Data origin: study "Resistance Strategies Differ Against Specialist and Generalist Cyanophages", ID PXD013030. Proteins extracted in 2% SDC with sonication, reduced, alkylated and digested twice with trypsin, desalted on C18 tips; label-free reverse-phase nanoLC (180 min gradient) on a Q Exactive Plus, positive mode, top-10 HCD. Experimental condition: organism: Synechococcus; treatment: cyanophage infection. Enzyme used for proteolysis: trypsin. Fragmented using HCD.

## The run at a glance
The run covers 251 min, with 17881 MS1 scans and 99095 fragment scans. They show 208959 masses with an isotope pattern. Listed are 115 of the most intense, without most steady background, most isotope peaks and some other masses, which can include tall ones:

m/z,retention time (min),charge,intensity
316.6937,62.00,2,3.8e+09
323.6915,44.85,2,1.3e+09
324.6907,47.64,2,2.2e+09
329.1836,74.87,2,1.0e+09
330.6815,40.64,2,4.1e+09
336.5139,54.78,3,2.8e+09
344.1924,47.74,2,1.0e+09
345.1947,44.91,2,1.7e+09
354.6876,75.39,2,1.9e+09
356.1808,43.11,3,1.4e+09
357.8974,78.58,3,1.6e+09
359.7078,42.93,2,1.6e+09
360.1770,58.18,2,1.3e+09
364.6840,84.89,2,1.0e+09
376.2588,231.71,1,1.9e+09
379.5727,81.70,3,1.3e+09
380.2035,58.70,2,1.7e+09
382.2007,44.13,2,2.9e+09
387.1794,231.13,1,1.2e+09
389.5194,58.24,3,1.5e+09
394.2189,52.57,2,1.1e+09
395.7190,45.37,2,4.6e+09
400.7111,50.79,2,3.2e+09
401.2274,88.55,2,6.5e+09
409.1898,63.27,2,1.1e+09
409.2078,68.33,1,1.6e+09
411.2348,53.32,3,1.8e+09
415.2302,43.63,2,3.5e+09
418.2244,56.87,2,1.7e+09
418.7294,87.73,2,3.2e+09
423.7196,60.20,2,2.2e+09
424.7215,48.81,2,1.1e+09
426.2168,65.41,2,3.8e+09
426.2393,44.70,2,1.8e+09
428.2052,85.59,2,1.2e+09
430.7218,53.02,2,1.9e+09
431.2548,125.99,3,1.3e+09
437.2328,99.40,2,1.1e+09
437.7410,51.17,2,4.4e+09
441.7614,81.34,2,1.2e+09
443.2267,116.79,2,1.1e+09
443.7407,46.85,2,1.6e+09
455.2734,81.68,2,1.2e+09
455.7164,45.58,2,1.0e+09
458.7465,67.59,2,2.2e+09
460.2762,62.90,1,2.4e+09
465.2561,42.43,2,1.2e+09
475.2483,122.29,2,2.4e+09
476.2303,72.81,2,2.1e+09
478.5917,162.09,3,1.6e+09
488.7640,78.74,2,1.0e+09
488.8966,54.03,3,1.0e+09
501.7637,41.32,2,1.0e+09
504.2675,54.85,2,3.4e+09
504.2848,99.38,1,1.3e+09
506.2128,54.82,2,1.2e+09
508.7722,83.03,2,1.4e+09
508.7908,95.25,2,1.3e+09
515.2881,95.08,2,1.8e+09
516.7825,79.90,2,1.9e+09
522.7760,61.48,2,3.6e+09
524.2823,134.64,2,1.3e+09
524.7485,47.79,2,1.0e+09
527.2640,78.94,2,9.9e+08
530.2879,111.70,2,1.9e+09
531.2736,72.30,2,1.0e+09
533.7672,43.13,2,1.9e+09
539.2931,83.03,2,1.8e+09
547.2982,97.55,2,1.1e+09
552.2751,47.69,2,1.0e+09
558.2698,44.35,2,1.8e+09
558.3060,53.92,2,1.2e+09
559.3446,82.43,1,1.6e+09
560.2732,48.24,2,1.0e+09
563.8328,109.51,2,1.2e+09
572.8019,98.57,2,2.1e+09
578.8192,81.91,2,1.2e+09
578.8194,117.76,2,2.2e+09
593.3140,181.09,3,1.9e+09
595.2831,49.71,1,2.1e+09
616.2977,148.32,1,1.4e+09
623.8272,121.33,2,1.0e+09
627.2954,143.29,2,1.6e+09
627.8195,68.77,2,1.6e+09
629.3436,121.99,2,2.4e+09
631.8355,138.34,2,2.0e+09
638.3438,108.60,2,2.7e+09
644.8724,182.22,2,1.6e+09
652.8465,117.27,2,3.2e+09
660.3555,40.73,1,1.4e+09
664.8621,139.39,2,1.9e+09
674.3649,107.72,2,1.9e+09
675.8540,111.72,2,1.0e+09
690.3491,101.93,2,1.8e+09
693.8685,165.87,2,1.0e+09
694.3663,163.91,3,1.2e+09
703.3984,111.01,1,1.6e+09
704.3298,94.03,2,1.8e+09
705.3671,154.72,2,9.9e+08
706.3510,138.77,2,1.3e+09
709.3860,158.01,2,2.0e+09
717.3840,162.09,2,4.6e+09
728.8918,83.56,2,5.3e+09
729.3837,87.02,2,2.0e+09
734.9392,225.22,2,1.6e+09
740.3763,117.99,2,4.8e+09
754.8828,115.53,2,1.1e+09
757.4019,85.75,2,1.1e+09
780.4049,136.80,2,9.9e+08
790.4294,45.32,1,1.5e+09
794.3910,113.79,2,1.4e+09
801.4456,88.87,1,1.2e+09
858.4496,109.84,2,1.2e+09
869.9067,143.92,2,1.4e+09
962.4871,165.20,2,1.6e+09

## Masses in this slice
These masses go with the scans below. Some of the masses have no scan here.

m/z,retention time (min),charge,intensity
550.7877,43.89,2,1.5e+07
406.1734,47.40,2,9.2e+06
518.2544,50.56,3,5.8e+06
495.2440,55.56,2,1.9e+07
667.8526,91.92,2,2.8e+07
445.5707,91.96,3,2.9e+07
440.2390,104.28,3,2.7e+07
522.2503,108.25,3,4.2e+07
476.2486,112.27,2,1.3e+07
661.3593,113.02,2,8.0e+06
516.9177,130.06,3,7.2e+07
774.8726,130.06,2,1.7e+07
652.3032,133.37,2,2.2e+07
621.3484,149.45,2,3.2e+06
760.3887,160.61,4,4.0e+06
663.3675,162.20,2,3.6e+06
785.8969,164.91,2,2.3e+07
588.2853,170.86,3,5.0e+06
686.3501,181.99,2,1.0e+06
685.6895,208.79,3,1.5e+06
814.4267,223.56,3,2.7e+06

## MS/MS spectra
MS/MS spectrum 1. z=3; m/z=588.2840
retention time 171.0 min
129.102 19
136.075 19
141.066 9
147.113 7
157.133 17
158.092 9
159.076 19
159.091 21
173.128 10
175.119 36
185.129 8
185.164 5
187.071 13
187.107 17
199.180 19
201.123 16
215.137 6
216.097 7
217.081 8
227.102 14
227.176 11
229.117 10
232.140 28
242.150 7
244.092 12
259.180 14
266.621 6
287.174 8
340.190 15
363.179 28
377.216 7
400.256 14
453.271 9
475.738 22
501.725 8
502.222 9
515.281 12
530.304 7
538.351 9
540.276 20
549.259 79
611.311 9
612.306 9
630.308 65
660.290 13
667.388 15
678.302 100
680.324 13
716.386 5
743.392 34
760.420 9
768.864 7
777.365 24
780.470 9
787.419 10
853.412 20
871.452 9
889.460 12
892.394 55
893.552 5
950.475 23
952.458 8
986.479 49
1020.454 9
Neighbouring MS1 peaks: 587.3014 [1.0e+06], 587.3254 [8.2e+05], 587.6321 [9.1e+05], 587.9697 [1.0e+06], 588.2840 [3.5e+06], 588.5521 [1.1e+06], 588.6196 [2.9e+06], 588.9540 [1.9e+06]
Plausible peptides:
#1 KSAIDDLQDVEWMGR, probability 0.99
Identified fragments:
141.066,internal SA-H2O
157.133,internal AI-CO
158.092,y1-NH3
159.076,internal SA
159.091,W immonium
175.119,y1
185.129,internal AI
201.123,internal ID-CO
216.097,internal QD-CO
229.117,internal ID
232.140,y2
242.150,internal LQ
244.092,internal QD
259.180,a3
266.621,y4-NH3++
287.174,b3
363.179,y3
400.256,b4
501.725,y8-H2O++
502.222,y8-NH3++
515.281,b5
549.259,y4
630.308,b6
660.290,y5-H2O
678.302,y5
743.392,b7
777.365,y6
871.452,b8
892.394,y7
986.479,b9
1020.454,y8

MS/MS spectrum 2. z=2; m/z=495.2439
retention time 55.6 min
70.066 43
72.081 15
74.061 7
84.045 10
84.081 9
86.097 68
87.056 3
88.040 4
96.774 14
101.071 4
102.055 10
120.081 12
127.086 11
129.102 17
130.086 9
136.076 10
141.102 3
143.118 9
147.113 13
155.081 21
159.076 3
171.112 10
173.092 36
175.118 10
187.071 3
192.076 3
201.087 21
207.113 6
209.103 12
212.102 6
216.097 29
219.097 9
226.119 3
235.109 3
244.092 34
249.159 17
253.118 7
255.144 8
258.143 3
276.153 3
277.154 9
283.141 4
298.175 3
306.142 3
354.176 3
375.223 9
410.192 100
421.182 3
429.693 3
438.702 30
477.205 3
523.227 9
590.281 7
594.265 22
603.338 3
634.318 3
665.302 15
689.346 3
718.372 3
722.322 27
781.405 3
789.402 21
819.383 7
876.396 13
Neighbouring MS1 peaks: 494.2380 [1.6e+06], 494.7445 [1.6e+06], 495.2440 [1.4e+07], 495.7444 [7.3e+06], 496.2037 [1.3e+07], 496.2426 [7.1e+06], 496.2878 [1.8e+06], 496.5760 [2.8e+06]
Plausible peptides:
#1 IGPGAAC[Carbamidomethyl]TSR, probability 0.99
Identified fragments:
70.066,P immonium
74.061,T immonium
86.097,L/I immonium
127.086,internal GP-CO
143.118,a2
155.081,internal GP
171.112,b2
175.118,y1
212.102,internal GPG
226.119,internal PGA
283.141,internal GPGA
410.192,y8++
429.693,y9-H2O++
438.702,y9++
523.227,y4
594.265,y5
665.302,y6
722.322,y7
819.383,y8
876.396,y9

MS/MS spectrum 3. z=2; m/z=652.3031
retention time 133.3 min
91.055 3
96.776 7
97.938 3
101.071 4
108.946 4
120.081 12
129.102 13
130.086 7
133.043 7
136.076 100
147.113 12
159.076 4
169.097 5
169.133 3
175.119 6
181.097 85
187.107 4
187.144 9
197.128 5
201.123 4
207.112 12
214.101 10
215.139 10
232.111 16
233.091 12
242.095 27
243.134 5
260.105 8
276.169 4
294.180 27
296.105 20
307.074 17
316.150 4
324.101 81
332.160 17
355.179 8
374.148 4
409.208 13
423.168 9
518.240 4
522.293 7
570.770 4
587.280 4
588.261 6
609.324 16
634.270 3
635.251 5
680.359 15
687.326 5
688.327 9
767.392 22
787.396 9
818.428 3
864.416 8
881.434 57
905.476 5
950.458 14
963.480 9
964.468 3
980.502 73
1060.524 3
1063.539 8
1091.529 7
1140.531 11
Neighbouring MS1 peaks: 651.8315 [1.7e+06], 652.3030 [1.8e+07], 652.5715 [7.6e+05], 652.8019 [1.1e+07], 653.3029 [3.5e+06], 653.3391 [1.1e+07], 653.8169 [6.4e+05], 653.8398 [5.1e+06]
Plausible peptides:
#1 YC[Carbamidomethyl]VNSASLDFK, probability 0.99
Identified fragments:
120.081,F immonium
129.102,y1-H2O
130.086,y1-NH3
133.043,C(cam) immonium
136.076,Y immonium
147.113,y1
159.076,internal SA
201.123,internal SL
232.111,internal C[Carbamidomethyl]V-CO
260.105,internal C[Carbamidomethyl]V
276.169,y2-H2O
294.180,y2
296.105,a2
316.150,internal SLD
324.101,b2
374.148,internal C[Carbamidomethyl]VN
409.208,y3
423.168,b3
522.293,y4
570.770,y10++
609.324,y5
680.359,y6
767.392,y7
864.416,y8-NH3
881.434,y8
963.480,y9-NH3
980.502,y9
1140.531,y10

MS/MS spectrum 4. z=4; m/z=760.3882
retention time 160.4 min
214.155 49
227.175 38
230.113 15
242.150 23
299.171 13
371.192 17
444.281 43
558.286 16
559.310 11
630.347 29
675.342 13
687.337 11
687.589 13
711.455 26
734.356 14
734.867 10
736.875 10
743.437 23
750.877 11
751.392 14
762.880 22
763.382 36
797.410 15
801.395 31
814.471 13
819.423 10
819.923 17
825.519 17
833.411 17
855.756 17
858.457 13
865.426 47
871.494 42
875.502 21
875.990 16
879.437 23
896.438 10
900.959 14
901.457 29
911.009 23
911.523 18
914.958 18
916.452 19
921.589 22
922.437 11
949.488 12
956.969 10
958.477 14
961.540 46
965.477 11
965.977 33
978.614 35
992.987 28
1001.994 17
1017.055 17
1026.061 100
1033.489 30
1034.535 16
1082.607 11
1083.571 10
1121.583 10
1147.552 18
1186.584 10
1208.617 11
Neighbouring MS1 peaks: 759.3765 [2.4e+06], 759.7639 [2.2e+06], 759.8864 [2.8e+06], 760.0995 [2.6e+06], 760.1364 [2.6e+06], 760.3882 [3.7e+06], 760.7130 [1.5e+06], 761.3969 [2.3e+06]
Plausible peptides:
#1 LRAPM[Oxidation]FNADRVNAEQVSSYGALADPSLK at M+2, probability 0.85
Identified fragments:
242.150,internal GAL
371.192,internal ALAD
444.281,y4
559.310,y5
630.347,y6
736.875,b13++
743.437,y7
801.395,b14++
814.471,y8
865.426,b15++
871.494,y9
914.958,b16++
916.452,y18-NH3++
958.477,b17++
992.987,b18-H2O++
1001.994,b18++
1121.583,y11
1147.552,b21++
1208.617,y12

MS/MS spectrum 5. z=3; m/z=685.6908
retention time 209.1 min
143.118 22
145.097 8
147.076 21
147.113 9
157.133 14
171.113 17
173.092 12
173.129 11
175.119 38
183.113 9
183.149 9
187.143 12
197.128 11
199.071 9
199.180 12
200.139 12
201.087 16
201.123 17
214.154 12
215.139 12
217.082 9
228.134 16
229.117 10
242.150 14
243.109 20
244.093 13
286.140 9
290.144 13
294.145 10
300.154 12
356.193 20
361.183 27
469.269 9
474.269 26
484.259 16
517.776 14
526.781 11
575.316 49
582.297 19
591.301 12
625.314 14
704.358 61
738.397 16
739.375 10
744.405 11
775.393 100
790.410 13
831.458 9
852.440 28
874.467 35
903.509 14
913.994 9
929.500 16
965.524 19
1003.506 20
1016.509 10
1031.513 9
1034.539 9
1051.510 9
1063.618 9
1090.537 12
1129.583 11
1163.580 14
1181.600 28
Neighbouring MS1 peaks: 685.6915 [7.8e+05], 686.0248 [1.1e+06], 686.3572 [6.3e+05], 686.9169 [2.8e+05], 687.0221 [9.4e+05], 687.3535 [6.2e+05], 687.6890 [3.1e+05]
Plausible peptides:
#1 LC[Carbamidomethyl]THLLNLSEVAETLADR, probability 0.98
Identified fragments:
143.118,internal VA-CO
171.113,internal VA
173.092,internal AE-CO
173.129,internal LS-CO
175.119,y1
183.113,internal LS-H2O
187.143,internal TL-CO
197.128,internal TL-H2O
199.071,internal SE-H2O
200.139,internal LN-CO
201.087,internal AE
201.123,internal LS
215.139,internal TL
217.082,internal SE
228.134,internal LN
229.117,internal EV
290.144,y2
300.154,internal EVA
361.183,y3
474.269,y4
517.776,b9-H2O++
526.781,b9++
575.316,y5
582.297,b10-H2O++
591.301,b10++
625.314,b5
704.358,y6
738.397,b6
775.393,y7
852.440,b7
874.467,y8
965.524,b8
1003.506,y9
1034.539,b9-H2O
1090.537,y10
1163.580,b10-H2O
1181.600,b10

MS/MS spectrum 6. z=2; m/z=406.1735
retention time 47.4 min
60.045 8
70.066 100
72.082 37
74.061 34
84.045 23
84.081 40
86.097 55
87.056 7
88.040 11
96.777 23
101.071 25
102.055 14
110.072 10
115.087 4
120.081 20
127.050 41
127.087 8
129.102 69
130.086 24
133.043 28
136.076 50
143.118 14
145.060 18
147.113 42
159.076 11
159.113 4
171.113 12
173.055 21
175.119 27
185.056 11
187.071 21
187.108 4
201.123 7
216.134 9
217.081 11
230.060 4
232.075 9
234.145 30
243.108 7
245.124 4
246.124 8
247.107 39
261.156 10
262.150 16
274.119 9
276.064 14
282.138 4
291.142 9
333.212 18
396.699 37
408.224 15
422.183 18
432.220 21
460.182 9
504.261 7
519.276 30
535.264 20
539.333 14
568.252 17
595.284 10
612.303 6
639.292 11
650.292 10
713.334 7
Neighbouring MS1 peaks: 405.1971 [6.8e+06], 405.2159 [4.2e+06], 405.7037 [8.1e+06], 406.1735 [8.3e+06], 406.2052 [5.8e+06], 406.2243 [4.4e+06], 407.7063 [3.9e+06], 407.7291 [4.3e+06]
Plausible peptides:
#1 GDAC[Carbamidomethyl]FNK, probability 0.85
Identified fragments:
84.081,K-NH3 immonium
87.056,N immonium
88.040,D immonium
120.081,F immonium
129.102,y1-H2O
130.086,y1-NH3
133.043,C(cam) immonium
145.060,a2
147.113,y1
173.055,b2
261.156,y2
408.224,y3
568.252,y4
639.292,y5

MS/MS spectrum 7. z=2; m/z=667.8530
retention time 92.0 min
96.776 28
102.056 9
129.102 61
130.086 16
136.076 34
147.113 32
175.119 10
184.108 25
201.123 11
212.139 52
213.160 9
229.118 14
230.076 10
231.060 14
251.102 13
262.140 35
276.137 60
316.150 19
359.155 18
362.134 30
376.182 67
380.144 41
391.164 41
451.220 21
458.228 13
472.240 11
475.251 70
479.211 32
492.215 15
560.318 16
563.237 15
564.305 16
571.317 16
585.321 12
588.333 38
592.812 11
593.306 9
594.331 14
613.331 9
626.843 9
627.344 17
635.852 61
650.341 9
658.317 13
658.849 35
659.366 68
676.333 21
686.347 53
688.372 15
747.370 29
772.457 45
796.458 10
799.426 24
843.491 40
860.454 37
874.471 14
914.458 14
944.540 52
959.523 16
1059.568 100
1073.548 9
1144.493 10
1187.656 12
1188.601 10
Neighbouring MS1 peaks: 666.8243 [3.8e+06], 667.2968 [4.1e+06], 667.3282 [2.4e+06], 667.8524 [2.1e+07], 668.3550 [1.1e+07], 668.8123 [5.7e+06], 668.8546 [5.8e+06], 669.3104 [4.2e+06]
Plausible peptides:
#1 M[Oxidation]KDTALAIVNDK, probability 0.99
Identified fragments:
129.102,y1-H2O
130.086,y1-NH3
147.113,y1
212.139,b2-CH4SO
213.160,internal IV
230.076,internal ND
262.140,y2
276.137,b2
359.155,y3-NH3
376.182,y3
391.164,b3
458.228,y4-NH3
475.251,y4
492.215,b4
588.333,y5
594.331,y11++
635.852,precursor-CH4SO++
658.317,b6-H2O
658.849,precursor-H2O++
659.366,y6
676.333,b6
747.370,b7
772.457,y7
796.458,b8-CH4SO
843.491,y8
860.454,b8
944.540,y9
959.523,b9
1059.568,y10
1187.656,y11
1188.601,b11

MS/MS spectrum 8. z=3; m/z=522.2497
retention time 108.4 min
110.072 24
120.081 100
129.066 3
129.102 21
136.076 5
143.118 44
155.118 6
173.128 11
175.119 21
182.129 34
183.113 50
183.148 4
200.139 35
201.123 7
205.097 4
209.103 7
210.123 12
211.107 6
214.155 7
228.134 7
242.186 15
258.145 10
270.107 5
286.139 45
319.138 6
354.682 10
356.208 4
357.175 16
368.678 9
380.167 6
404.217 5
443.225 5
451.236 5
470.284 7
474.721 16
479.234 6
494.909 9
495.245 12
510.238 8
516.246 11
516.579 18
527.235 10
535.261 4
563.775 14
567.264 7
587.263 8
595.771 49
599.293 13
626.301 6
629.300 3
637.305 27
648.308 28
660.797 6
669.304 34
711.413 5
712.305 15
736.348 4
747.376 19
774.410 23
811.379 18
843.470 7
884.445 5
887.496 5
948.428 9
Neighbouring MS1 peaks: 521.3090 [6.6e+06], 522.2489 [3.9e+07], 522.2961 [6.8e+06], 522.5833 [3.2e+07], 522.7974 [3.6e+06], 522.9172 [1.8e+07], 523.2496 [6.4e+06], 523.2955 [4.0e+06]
Plausible peptides:
#1 QVFGNAHVM[Oxidation]NFER, probability 0.99
Identified fragments:
110.072,H immonium
120.081,F immonium
175.119,y1
200.139,a2
205.097,internal FG
209.103,internal AH
210.123,b2-H2O
211.107,b2-NH3
228.134,b2
319.138,internal FGN
368.678,b7-H2O++
380.167,internal GNAH
451.236,y3
474.721,y7++
510.238,y8++
516.246,precursor-H2O+++
516.579,precursor-NH3+++
535.261,y9-CH4SO++
563.775,y10-CH4SO++
567.264,y9++
587.263,y10-NH3++
595.771,y10++
599.293,b6-H2O
637.305,y11-CH4SO++
648.308,y5-CH4SO
660.797,y11-NH3++
669.304,y11++
712.305,y5
736.348,b7-H2O
747.376,y6-CH4SO
811.379,y6
948.428,y7

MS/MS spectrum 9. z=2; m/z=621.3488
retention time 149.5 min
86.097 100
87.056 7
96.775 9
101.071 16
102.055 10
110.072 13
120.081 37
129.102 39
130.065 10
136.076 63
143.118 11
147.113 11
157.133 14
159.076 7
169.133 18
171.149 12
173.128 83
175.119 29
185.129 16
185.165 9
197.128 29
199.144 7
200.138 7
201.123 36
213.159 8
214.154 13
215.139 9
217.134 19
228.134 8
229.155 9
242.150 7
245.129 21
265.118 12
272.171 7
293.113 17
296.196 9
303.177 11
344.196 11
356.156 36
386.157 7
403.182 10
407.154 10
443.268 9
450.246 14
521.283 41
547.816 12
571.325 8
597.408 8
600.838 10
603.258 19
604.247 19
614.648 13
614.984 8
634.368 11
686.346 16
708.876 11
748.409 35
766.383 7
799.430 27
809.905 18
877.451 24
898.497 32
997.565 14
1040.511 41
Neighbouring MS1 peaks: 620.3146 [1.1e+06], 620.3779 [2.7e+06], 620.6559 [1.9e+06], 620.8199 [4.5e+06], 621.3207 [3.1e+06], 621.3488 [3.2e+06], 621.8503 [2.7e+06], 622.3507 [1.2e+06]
Plausible peptides:
#1 FPVVLDVNNPK, probability 0.99
Identified fragments:
86.097,L/I immonium
87.056,N immonium
120.081,F immonium
129.102,y1-H2O
147.113,y1
217.134,a2
245.129,b2
296.196,internal PVV
344.196,b3
443.268,b4
547.816,y10++
571.325,y5
686.346,y6
799.430,y7
898.497,y8
997.565,y9

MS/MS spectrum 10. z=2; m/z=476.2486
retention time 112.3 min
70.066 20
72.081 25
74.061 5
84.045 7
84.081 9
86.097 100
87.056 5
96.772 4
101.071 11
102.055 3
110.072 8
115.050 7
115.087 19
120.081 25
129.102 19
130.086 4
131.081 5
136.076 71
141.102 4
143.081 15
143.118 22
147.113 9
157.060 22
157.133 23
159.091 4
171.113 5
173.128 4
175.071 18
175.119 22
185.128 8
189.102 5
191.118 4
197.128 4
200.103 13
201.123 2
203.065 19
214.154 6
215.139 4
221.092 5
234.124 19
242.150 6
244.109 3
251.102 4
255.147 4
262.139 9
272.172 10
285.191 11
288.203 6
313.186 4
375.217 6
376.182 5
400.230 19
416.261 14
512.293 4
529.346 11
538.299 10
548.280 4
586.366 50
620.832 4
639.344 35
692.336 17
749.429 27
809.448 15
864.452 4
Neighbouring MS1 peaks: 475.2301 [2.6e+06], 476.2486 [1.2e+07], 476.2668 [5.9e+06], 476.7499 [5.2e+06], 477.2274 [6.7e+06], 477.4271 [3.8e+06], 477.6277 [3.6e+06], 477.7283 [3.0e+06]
Plausible peptides:
#1 SDYGLQLR, probability 0.99
Identified fragments:
84.045,Q-NH3 immonium
86.097,L/I immonium
101.071,Q immonium
136.076,Y immonium
143.118,internal GL-CO
171.113,internal GL
175.071,a2
175.119,y1
203.065,b2
214.154,internal LQ-CO
221.092,internal YG
242.150,internal LQ
288.203,y2
375.217,y6++
416.261,y3
529.346,y4
586.366,y5
749.429,y6
864.452,y7

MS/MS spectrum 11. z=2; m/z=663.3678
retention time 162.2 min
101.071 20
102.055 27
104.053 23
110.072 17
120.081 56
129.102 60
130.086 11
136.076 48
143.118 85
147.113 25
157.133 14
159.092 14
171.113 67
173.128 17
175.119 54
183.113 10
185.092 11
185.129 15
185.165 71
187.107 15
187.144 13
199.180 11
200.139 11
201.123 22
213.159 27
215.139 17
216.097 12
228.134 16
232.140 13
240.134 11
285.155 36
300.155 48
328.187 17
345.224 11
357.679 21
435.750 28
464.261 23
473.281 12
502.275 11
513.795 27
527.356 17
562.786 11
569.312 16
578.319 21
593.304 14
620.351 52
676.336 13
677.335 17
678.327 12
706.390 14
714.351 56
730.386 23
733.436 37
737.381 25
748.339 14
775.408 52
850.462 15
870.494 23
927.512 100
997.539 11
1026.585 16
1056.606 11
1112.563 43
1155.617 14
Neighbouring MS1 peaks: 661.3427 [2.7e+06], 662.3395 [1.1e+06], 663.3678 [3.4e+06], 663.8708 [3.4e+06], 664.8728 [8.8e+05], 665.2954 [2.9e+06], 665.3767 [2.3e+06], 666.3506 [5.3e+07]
Plausible peptides:
#1 GIEVGHIFQLGR, probability 0.99
Identified fragments:
101.071,Q immonium
102.055,E immonium
110.072,H immonium
120.081,F immonium
143.118,a2
171.113,b2
175.119,y1
232.140,y2
300.155,b3
345.224,y3
435.750,y7++
464.261,y8++
473.281,y4
513.795,y9++
569.312,y10-H2O++
578.319,y10++
593.304,b6
620.351,y5
706.390,b7
733.436,y6
870.494,y7
927.512,y8
1026.585,y9
1155.617,y10

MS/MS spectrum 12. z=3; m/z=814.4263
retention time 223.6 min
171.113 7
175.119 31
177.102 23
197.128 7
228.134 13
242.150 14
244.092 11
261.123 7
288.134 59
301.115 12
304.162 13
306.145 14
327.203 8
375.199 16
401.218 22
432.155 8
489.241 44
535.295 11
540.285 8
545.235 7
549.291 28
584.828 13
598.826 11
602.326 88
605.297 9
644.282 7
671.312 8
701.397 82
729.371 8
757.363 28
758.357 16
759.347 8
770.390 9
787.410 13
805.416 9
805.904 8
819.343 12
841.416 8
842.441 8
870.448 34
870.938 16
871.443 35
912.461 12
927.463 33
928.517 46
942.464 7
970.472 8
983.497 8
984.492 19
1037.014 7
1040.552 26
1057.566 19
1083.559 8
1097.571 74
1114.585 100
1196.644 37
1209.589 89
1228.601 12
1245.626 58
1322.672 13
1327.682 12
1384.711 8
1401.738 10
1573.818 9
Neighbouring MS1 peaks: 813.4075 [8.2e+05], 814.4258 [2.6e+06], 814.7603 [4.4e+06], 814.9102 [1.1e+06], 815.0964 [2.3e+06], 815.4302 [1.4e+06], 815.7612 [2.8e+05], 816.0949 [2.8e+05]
Plausible peptides:
#1 SQSHFGLIGLGVMGENLVLNAER, probability 0.99
Identified fragments:
171.113,internal GL
175.119,y1
228.134,internal NL
244.092,internal EN
301.115,internal GEN
304.162,y2
327.203,internal NLV
375.199,y3
432.155,internal MGEN
489.241,y4
540.285,b11-H2O++
549.291,b11++
598.826,b12++
602.326,y5
644.282,b6
701.397,y6
729.371,a7
757.363,b7
870.448,b8
870.938,b17++
871.443,b8 isotope
927.463,b9
928.517,y8
1040.552,b10
1057.566,y9
1097.571,b11
1114.585,y10
1196.644,b12
1228.601,y11-NH3
1245.626,y11
1327.682,b13
1384.711,b14

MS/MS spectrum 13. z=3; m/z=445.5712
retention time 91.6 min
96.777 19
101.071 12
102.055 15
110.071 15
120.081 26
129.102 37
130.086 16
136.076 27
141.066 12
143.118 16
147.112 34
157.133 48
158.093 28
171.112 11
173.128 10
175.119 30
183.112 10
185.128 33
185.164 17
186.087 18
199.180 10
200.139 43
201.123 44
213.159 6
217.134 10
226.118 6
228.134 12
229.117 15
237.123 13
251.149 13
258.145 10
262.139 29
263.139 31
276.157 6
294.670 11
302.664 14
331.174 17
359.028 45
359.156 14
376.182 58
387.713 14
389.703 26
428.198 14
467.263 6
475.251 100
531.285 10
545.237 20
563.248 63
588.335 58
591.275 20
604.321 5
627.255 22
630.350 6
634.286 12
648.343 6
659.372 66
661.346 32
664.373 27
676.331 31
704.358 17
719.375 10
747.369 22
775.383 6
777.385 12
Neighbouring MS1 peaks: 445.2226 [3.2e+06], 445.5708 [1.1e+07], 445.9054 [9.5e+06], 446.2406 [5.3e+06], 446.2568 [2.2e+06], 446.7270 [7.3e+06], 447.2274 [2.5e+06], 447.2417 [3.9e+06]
The same neutral mass as scan 7, in a different charge state and at about the same time. The peaks in common include scan 7's b6, b7, y1, y2, y3, y4, y5 and y6.
Plausible peptides:
#1 M[Oxidation]KDTALAIVNDK, probability 0.99
Identified fragments:
129.102,y1-H2O
130.086,y1-NH3
147.112,y1
262.139,y2
294.670,y5++
359.156,y3-NH3
376.182,y3
475.251,y4
545.237,b5-H2O
563.248,b5
588.335,y5
659.372,y6
676.331,b6
719.375,a7
747.369,b7

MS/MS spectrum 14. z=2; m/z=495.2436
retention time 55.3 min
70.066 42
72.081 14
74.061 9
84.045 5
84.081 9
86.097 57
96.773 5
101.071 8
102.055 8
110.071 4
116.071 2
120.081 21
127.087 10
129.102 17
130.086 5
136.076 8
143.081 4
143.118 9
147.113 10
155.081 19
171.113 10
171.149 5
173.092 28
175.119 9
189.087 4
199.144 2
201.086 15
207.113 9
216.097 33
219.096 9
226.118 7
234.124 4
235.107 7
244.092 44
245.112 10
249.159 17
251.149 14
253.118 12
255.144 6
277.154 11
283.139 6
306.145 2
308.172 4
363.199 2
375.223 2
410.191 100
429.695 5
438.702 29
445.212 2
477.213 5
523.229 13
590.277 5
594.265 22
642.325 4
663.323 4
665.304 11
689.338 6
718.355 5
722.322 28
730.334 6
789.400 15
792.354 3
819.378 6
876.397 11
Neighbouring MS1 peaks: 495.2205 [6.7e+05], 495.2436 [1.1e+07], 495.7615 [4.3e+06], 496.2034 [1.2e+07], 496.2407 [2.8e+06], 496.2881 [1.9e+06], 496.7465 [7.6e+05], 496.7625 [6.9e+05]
The same precursor as scan 2 and at about the same time. Shared peaks include that scan's y4, y5, y6, y7, y8, y8++, y9 and y9++.
Plausible peptides:
#1 IGPGAAC[Carbamidomethyl]TSR, probability 0.99
Identified fragments:
70.066,P immonium
74.061,T immonium
86.097,L/I immonium
127.087,internal GP-CO
143.081,internal AA
143.118,a2
155.081,internal GP
171.113,b2
175.119,y1
189.087,internal TS
226.118,internal PGA
283.139,internal GPGA
363.199,y3
410.191,y8++
429.695,y9-H2O++
438.702,y9++
523.229,y4
594.265,y5
665.304,y6
722.322,y7
819.378,y8
876.397,y9

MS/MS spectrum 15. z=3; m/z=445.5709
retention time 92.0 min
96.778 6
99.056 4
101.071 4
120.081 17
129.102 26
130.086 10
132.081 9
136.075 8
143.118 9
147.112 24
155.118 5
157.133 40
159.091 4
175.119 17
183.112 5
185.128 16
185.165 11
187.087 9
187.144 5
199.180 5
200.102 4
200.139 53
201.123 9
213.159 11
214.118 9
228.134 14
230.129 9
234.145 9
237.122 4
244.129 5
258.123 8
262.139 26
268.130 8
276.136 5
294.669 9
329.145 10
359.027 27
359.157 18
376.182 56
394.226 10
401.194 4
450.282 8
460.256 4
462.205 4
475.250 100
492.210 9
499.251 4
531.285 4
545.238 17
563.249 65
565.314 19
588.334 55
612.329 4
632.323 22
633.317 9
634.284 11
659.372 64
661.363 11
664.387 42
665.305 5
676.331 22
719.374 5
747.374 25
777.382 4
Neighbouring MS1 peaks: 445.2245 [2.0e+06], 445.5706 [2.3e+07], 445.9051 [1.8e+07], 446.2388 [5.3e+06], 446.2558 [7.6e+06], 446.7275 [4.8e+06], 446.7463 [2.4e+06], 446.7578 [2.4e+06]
Same neutral mass as scan 7, in a different charge state and at about the same time. Recurring here: that scan's b6, b7, y1, y2, y3, y4, y5 and y6.
Plausible peptides:
#1 M[Oxidation]KDTALAIVNDK, probability 0.99
Identified fragments:
129.102,y1-H2O
130.086,y1-NH3
147.112,y1
157.133,internal AL-CO
185.128,internal AL
185.165,internal IV-CO
213.159,internal IV
214.118,internal VN
244.129,y2-H2O
258.123,b2-H2O
262.139,y2
276.136,b2
294.669,y5++
329.145,internal VND
359.157,y3-NH3
376.182,y3
475.250,y4
492.210,b4
499.251,b5-CH4SO
545.238,b5-H2O
563.249,b5
588.334,y5
659.372,y6
676.331,b6
719.374,a7
747.374,b7

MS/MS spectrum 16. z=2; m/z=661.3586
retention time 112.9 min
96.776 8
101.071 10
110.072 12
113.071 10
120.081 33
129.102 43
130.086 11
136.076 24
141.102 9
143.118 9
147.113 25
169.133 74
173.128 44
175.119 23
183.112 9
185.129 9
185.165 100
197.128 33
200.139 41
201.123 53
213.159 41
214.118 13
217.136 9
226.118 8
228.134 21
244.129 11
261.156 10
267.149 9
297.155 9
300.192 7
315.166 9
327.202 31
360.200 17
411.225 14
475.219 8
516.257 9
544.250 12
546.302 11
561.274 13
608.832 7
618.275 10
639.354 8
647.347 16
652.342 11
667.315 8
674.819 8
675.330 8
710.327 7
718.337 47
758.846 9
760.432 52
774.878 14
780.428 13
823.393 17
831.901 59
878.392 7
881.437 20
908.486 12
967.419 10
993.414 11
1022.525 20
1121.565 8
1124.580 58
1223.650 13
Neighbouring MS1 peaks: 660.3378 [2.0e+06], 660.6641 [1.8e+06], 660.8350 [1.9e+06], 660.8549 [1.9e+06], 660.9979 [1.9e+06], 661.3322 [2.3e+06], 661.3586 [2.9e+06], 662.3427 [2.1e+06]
Plausible peptides:
#1 SLVNGAAQAVYTK, probability 0.99
Identified fragments:
101.071,Q immonium
129.102,y1-H2O
130.086,y1-NH3
136.076,Y immonium
147.113,y1
173.128,a2
183.112,b2-H2O
201.123,b2
300.192,b3
411.225,y3
608.832,y12-H2O++
780.428,y7
908.486,y9
1022.525,y10

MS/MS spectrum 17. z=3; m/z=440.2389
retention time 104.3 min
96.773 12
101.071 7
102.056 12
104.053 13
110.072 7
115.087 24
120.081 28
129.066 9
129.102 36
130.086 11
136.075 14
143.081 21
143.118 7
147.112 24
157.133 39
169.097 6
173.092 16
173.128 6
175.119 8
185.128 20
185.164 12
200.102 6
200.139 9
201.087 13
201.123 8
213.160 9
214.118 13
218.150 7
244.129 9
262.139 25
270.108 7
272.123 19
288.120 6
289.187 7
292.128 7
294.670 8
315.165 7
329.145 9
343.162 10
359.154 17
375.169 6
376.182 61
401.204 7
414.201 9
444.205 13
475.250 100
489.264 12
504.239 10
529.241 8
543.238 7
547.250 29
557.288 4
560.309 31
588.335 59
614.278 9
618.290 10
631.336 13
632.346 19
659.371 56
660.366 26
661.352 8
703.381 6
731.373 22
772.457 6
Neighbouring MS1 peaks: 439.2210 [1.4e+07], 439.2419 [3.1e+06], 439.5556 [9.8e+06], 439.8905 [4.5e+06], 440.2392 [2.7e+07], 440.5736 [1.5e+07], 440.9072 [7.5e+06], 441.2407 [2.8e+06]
Relative to scan 15, this peptide measures about 16.00 Da lighter. Recurring here: scan 15's y1, y2, y3, y4, y5, y5++ and y6. Moved by the same mass: that scan's b5 to 547.250, b7 to 731.373.
Plausible peptides:
#1 MKDTALAIVNDK, probability 0.99
Identified fragments:
104.053,M immonium
129.102,y1-H2O
130.086,y1-NH3
147.112,y1
157.133,internal AL-CO
173.092,internal TA
185.128,internal AL
185.164,internal IV-CO
213.160,internal IV
214.118,internal VN
244.129,y2-H2O
262.139,y2
270.108,internal DTA-H2O
288.120,internal DTA
294.670,y5++
329.145,internal VND
359.154,y3-NH3
375.169,b3
376.182,y3
401.204,internal DTAL
475.250,y4
529.241,b5-H2O
547.250,b5
588.335,y5
659.371,y6
703.381,a7
731.373,b7
772.457,y7

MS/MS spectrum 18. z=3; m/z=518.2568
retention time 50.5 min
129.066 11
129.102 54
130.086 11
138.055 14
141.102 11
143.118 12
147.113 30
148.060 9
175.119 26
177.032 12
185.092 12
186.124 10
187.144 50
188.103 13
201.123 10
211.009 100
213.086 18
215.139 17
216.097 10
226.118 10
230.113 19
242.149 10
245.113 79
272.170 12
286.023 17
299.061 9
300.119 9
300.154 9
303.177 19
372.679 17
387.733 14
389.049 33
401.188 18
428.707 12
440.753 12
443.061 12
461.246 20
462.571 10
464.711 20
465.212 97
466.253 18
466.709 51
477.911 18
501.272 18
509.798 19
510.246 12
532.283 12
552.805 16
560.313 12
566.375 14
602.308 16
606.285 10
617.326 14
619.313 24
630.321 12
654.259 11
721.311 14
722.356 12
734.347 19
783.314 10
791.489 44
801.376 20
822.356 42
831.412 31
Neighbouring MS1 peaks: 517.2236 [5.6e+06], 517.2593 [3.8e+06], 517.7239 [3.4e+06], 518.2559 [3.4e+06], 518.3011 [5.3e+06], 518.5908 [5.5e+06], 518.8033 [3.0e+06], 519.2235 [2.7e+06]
Plausible peptides:
#1 QLHAGQSPDSATNAR, probability 0.85
Identified fragments:
175.119,y1
242.149,b2
461.246,y4
532.283,y5
619.313,y6
722.356,b7
734.347,y7

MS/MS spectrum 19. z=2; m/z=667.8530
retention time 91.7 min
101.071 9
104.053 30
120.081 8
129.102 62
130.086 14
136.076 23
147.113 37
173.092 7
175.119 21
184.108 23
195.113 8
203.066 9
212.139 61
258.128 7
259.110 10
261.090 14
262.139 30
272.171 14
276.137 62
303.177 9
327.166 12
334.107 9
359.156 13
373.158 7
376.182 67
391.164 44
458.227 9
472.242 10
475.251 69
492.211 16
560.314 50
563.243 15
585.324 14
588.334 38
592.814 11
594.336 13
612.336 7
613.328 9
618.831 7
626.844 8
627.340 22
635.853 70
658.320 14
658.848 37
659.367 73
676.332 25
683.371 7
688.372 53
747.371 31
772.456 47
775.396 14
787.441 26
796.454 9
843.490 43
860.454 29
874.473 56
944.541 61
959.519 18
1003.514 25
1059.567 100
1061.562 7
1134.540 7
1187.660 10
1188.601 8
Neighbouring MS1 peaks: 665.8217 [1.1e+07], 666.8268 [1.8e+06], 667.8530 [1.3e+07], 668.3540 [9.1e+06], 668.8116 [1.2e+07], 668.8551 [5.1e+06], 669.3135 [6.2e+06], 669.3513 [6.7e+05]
Same precursor as scan 7 and at about the same time. Shared peaks include scan 7's y5, y6, y7, y8, y9, y10, y11 and y11++.
Plausible peptides:
#1 M[Oxidation]KDTALAIVNDK, probability 0.99
Identified fragments:
104.053,M immonium
129.102,y1-H2O
130.086,y1-NH3
147.113,y1
173.092,internal TA
212.139,b2-CH4SO
258.128,b2-H2O
259.110,b2-NH3
262.139,y2
276.137,b2
327.166,b3-CH4SO
359.156,y3-NH3
376.182,y3
391.164,b3
458.227,y4-NH3
475.251,y4
492.211,b4
563.243,b5
585.324,y11-H2O++
588.334,y5
594.336,y11++
612.336,b6-CH4SO
635.853,precursor-CH4SO++
658.320,b6-H2O
658.848,precursor-H2O++
659.367,y6
676.332,b6
683.371,b7-CH4SO
747.371,b7
772.456,y7
796.454,b8-CH4SO
843.490,y8
860.454,b8
944.541,y9
959.519,b9
1059.567,y10
1187.660,y11
1188.601,b11

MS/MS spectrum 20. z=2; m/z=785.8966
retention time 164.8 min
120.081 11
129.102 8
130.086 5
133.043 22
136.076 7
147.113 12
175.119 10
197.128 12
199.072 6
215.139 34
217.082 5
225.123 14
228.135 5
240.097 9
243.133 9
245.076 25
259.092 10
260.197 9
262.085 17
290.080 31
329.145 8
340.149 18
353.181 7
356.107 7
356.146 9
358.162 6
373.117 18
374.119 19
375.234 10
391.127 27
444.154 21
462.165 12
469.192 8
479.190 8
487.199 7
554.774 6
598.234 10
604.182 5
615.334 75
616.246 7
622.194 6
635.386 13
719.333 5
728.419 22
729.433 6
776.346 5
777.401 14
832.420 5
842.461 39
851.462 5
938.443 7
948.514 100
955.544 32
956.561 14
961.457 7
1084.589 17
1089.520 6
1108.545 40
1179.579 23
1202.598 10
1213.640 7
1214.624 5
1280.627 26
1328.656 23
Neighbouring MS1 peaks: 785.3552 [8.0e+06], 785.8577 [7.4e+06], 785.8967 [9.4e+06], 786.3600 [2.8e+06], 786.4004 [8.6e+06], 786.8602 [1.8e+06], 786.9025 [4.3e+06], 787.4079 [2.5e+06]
Plausible peptides:
#1 ELDEELNLPEEIK, probability 0.99
Identified fragments:
129.102,y1-H2O
130.086,y1-NH3
147.113,y1
215.139,a2
225.123,b2-H2O
243.133,b2
260.197,y2
340.149,b3-H2O
356.107,internal DEE-H2O
356.146,internal PEE
358.162,b3
374.119,internal DEE
469.192,b4-H2O
487.199,b4
598.234,b5-H2O
615.334,y5
616.246,b5
728.419,y6
842.461,y7
938.443,b8-H2O
955.544,y8
1084.589,y9
1213.640,y10
1328.656,y11
Likely co-fragmented peptide: C[Carbamidomethyl]ETAC[Carbamidomethyl]PTDFLSIR [z=2] - y1 175.119, b2 290.080, y3 375.234, b3 391.127, b4 462.165, b5 622.194, y5 635.386, y7 851.462, y8 948.514, y9 1108.545, y10 1179.579, y11 1280.627

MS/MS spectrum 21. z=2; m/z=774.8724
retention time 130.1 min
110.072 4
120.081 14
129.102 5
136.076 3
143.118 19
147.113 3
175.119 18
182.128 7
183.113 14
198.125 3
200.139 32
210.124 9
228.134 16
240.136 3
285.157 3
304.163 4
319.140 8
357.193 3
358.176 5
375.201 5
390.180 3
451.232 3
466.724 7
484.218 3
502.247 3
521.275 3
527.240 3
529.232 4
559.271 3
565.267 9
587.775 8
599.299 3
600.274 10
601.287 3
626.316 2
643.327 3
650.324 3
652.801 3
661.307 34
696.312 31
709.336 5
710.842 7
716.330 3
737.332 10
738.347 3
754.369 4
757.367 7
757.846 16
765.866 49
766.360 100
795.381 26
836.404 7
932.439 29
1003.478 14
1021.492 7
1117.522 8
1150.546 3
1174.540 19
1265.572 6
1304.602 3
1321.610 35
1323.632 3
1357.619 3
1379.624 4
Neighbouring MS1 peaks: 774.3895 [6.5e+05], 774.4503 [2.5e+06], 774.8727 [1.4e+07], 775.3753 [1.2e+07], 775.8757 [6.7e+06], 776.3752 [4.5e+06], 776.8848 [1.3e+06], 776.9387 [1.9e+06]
Compared with scan 8, this peptide measures about 16.00 Da lighter. Recurring here: scan 8's b2, y1 and y3. Shifted by that mass, divided by the ion's charge: that scan's y5 to 696.312, y6 to 795.381, y7 to 932.439, y7++ to 466.724, y8++ to 502.247.
Plausible peptides:
#1 QVFGNAHVMNFER, probability 0.99
Identified fragments:
110.072,H immonium
120.081,F immonium
175.119,y1
200.139,a2
210.124,b2-H2O
228.134,b2
304.163,y2
319.140,internal FGN
357.193,b3-H2O
358.176,b3-NH3
375.201,b3
451.232,y3
466.724,y7++
502.247,y8++
565.267,y4
587.775,y10++
599.299,b6-H2O
600.274,b6-NH3
652.801,y11-NH3++
661.307,y11++
696.312,y5
710.842,y12++
737.332,b7-NH3
754.369,b7
765.866,precursor-H2O++
766.360,precursor-NH3++
795.381,y6
836.404,b8-NH3
932.439,y7
1003.478,y8
1117.522,y9
1174.540,y10
1321.610,y11

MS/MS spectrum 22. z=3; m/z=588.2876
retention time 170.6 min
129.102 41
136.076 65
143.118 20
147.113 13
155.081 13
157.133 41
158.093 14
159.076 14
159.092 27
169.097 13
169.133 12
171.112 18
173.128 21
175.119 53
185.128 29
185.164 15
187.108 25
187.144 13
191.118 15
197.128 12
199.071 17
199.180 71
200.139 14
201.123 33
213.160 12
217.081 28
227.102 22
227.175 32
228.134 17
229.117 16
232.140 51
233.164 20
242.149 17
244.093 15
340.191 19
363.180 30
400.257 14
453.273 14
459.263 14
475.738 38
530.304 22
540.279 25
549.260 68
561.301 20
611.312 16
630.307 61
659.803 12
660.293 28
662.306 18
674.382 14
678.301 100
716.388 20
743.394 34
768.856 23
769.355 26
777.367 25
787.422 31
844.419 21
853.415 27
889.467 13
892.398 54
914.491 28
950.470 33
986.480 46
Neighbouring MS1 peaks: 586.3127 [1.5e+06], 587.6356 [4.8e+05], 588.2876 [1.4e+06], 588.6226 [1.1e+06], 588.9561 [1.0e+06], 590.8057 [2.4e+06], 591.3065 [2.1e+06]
The same precursor as scan 1 and at about the same time. Recurring here: scan 1's b9, y1, y2, y3, y4, y5, y6 and y7.
Plausible peptides:
#1 KSAIDDLQDVEWMGR, probability 0.99
Identified fragments:
158.093,y1-NH3
159.092,W immonium
175.119,y1
232.140,y2
363.180,y3
400.257,b4
549.260,y4
630.307,b6
660.293,y5-H2O
678.301,y5
743.394,b7
777.367,y6
892.398,y7
986.480,b9

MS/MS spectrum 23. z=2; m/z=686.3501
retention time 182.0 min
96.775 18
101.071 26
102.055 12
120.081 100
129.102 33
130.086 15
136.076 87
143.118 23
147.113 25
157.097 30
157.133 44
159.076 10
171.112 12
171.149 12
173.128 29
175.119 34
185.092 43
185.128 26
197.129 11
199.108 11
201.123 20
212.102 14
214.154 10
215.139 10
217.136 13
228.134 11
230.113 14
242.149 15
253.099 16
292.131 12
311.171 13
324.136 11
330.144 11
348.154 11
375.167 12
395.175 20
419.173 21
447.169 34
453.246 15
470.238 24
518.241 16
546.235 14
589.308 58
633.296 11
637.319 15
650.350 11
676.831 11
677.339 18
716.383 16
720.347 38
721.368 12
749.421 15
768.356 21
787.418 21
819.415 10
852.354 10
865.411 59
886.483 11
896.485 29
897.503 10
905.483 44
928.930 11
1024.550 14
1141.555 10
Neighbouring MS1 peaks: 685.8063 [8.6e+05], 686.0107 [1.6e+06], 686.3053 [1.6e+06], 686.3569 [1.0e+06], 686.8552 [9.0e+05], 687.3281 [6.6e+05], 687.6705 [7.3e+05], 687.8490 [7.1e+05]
Plausible peptides:
#1 SPYQFVELNFK, probability 0.99
Identified fragments:
101.071,Q immonium
102.055,E immonium
120.081,F immonium
129.102,y1-H2O
130.086,y1-NH3
136.076,Y immonium
147.113,y1
157.097,a2
185.092,b2
330.144,b3-H2O
348.154,b3
650.350,y5
677.339,precursor-H2O++
749.421,y6
896.485,y7
1024.550,y8

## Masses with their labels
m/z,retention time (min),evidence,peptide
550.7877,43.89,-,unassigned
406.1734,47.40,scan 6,GDAC[Carbamidomethyl]FNK
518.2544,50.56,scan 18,QLHAGQSPDSATNAR
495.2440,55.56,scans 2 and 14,IGPGAAC[Carbamidomethyl]TSR
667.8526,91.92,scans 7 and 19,M[Oxidation]KDTALAIVNDK
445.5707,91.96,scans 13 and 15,M[Oxidation]KDTALAIVNDK
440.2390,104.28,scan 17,MKDTALAIVNDK
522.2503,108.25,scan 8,QVFGNAHVM[Oxidation]NFER
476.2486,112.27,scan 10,SDYGLQLR
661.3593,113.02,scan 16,SLVNGAAQAVYTK
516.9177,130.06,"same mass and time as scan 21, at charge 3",QVFGNAHVMNFER
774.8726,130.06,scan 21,QVFGNAHVMNFER
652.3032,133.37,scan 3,YC[Carbamidomethyl]VNSASLDFK
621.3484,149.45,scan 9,FPVVLDVNNPK
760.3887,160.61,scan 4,LRAPM[Oxidation]FNADRVNAEQVSSYGALADPSLK at M+2
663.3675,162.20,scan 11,GIEVGHIFQLGR
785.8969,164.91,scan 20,ELDEELNLPEEIK
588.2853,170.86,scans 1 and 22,KSAIDDLQDVEWMGR
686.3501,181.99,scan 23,SPYQFVELNFK
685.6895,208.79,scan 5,LC[Carbamidomethyl]THLLNLSEVAETLADR
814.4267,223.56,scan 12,SQSHFGLIGLGVMGENLVLNAER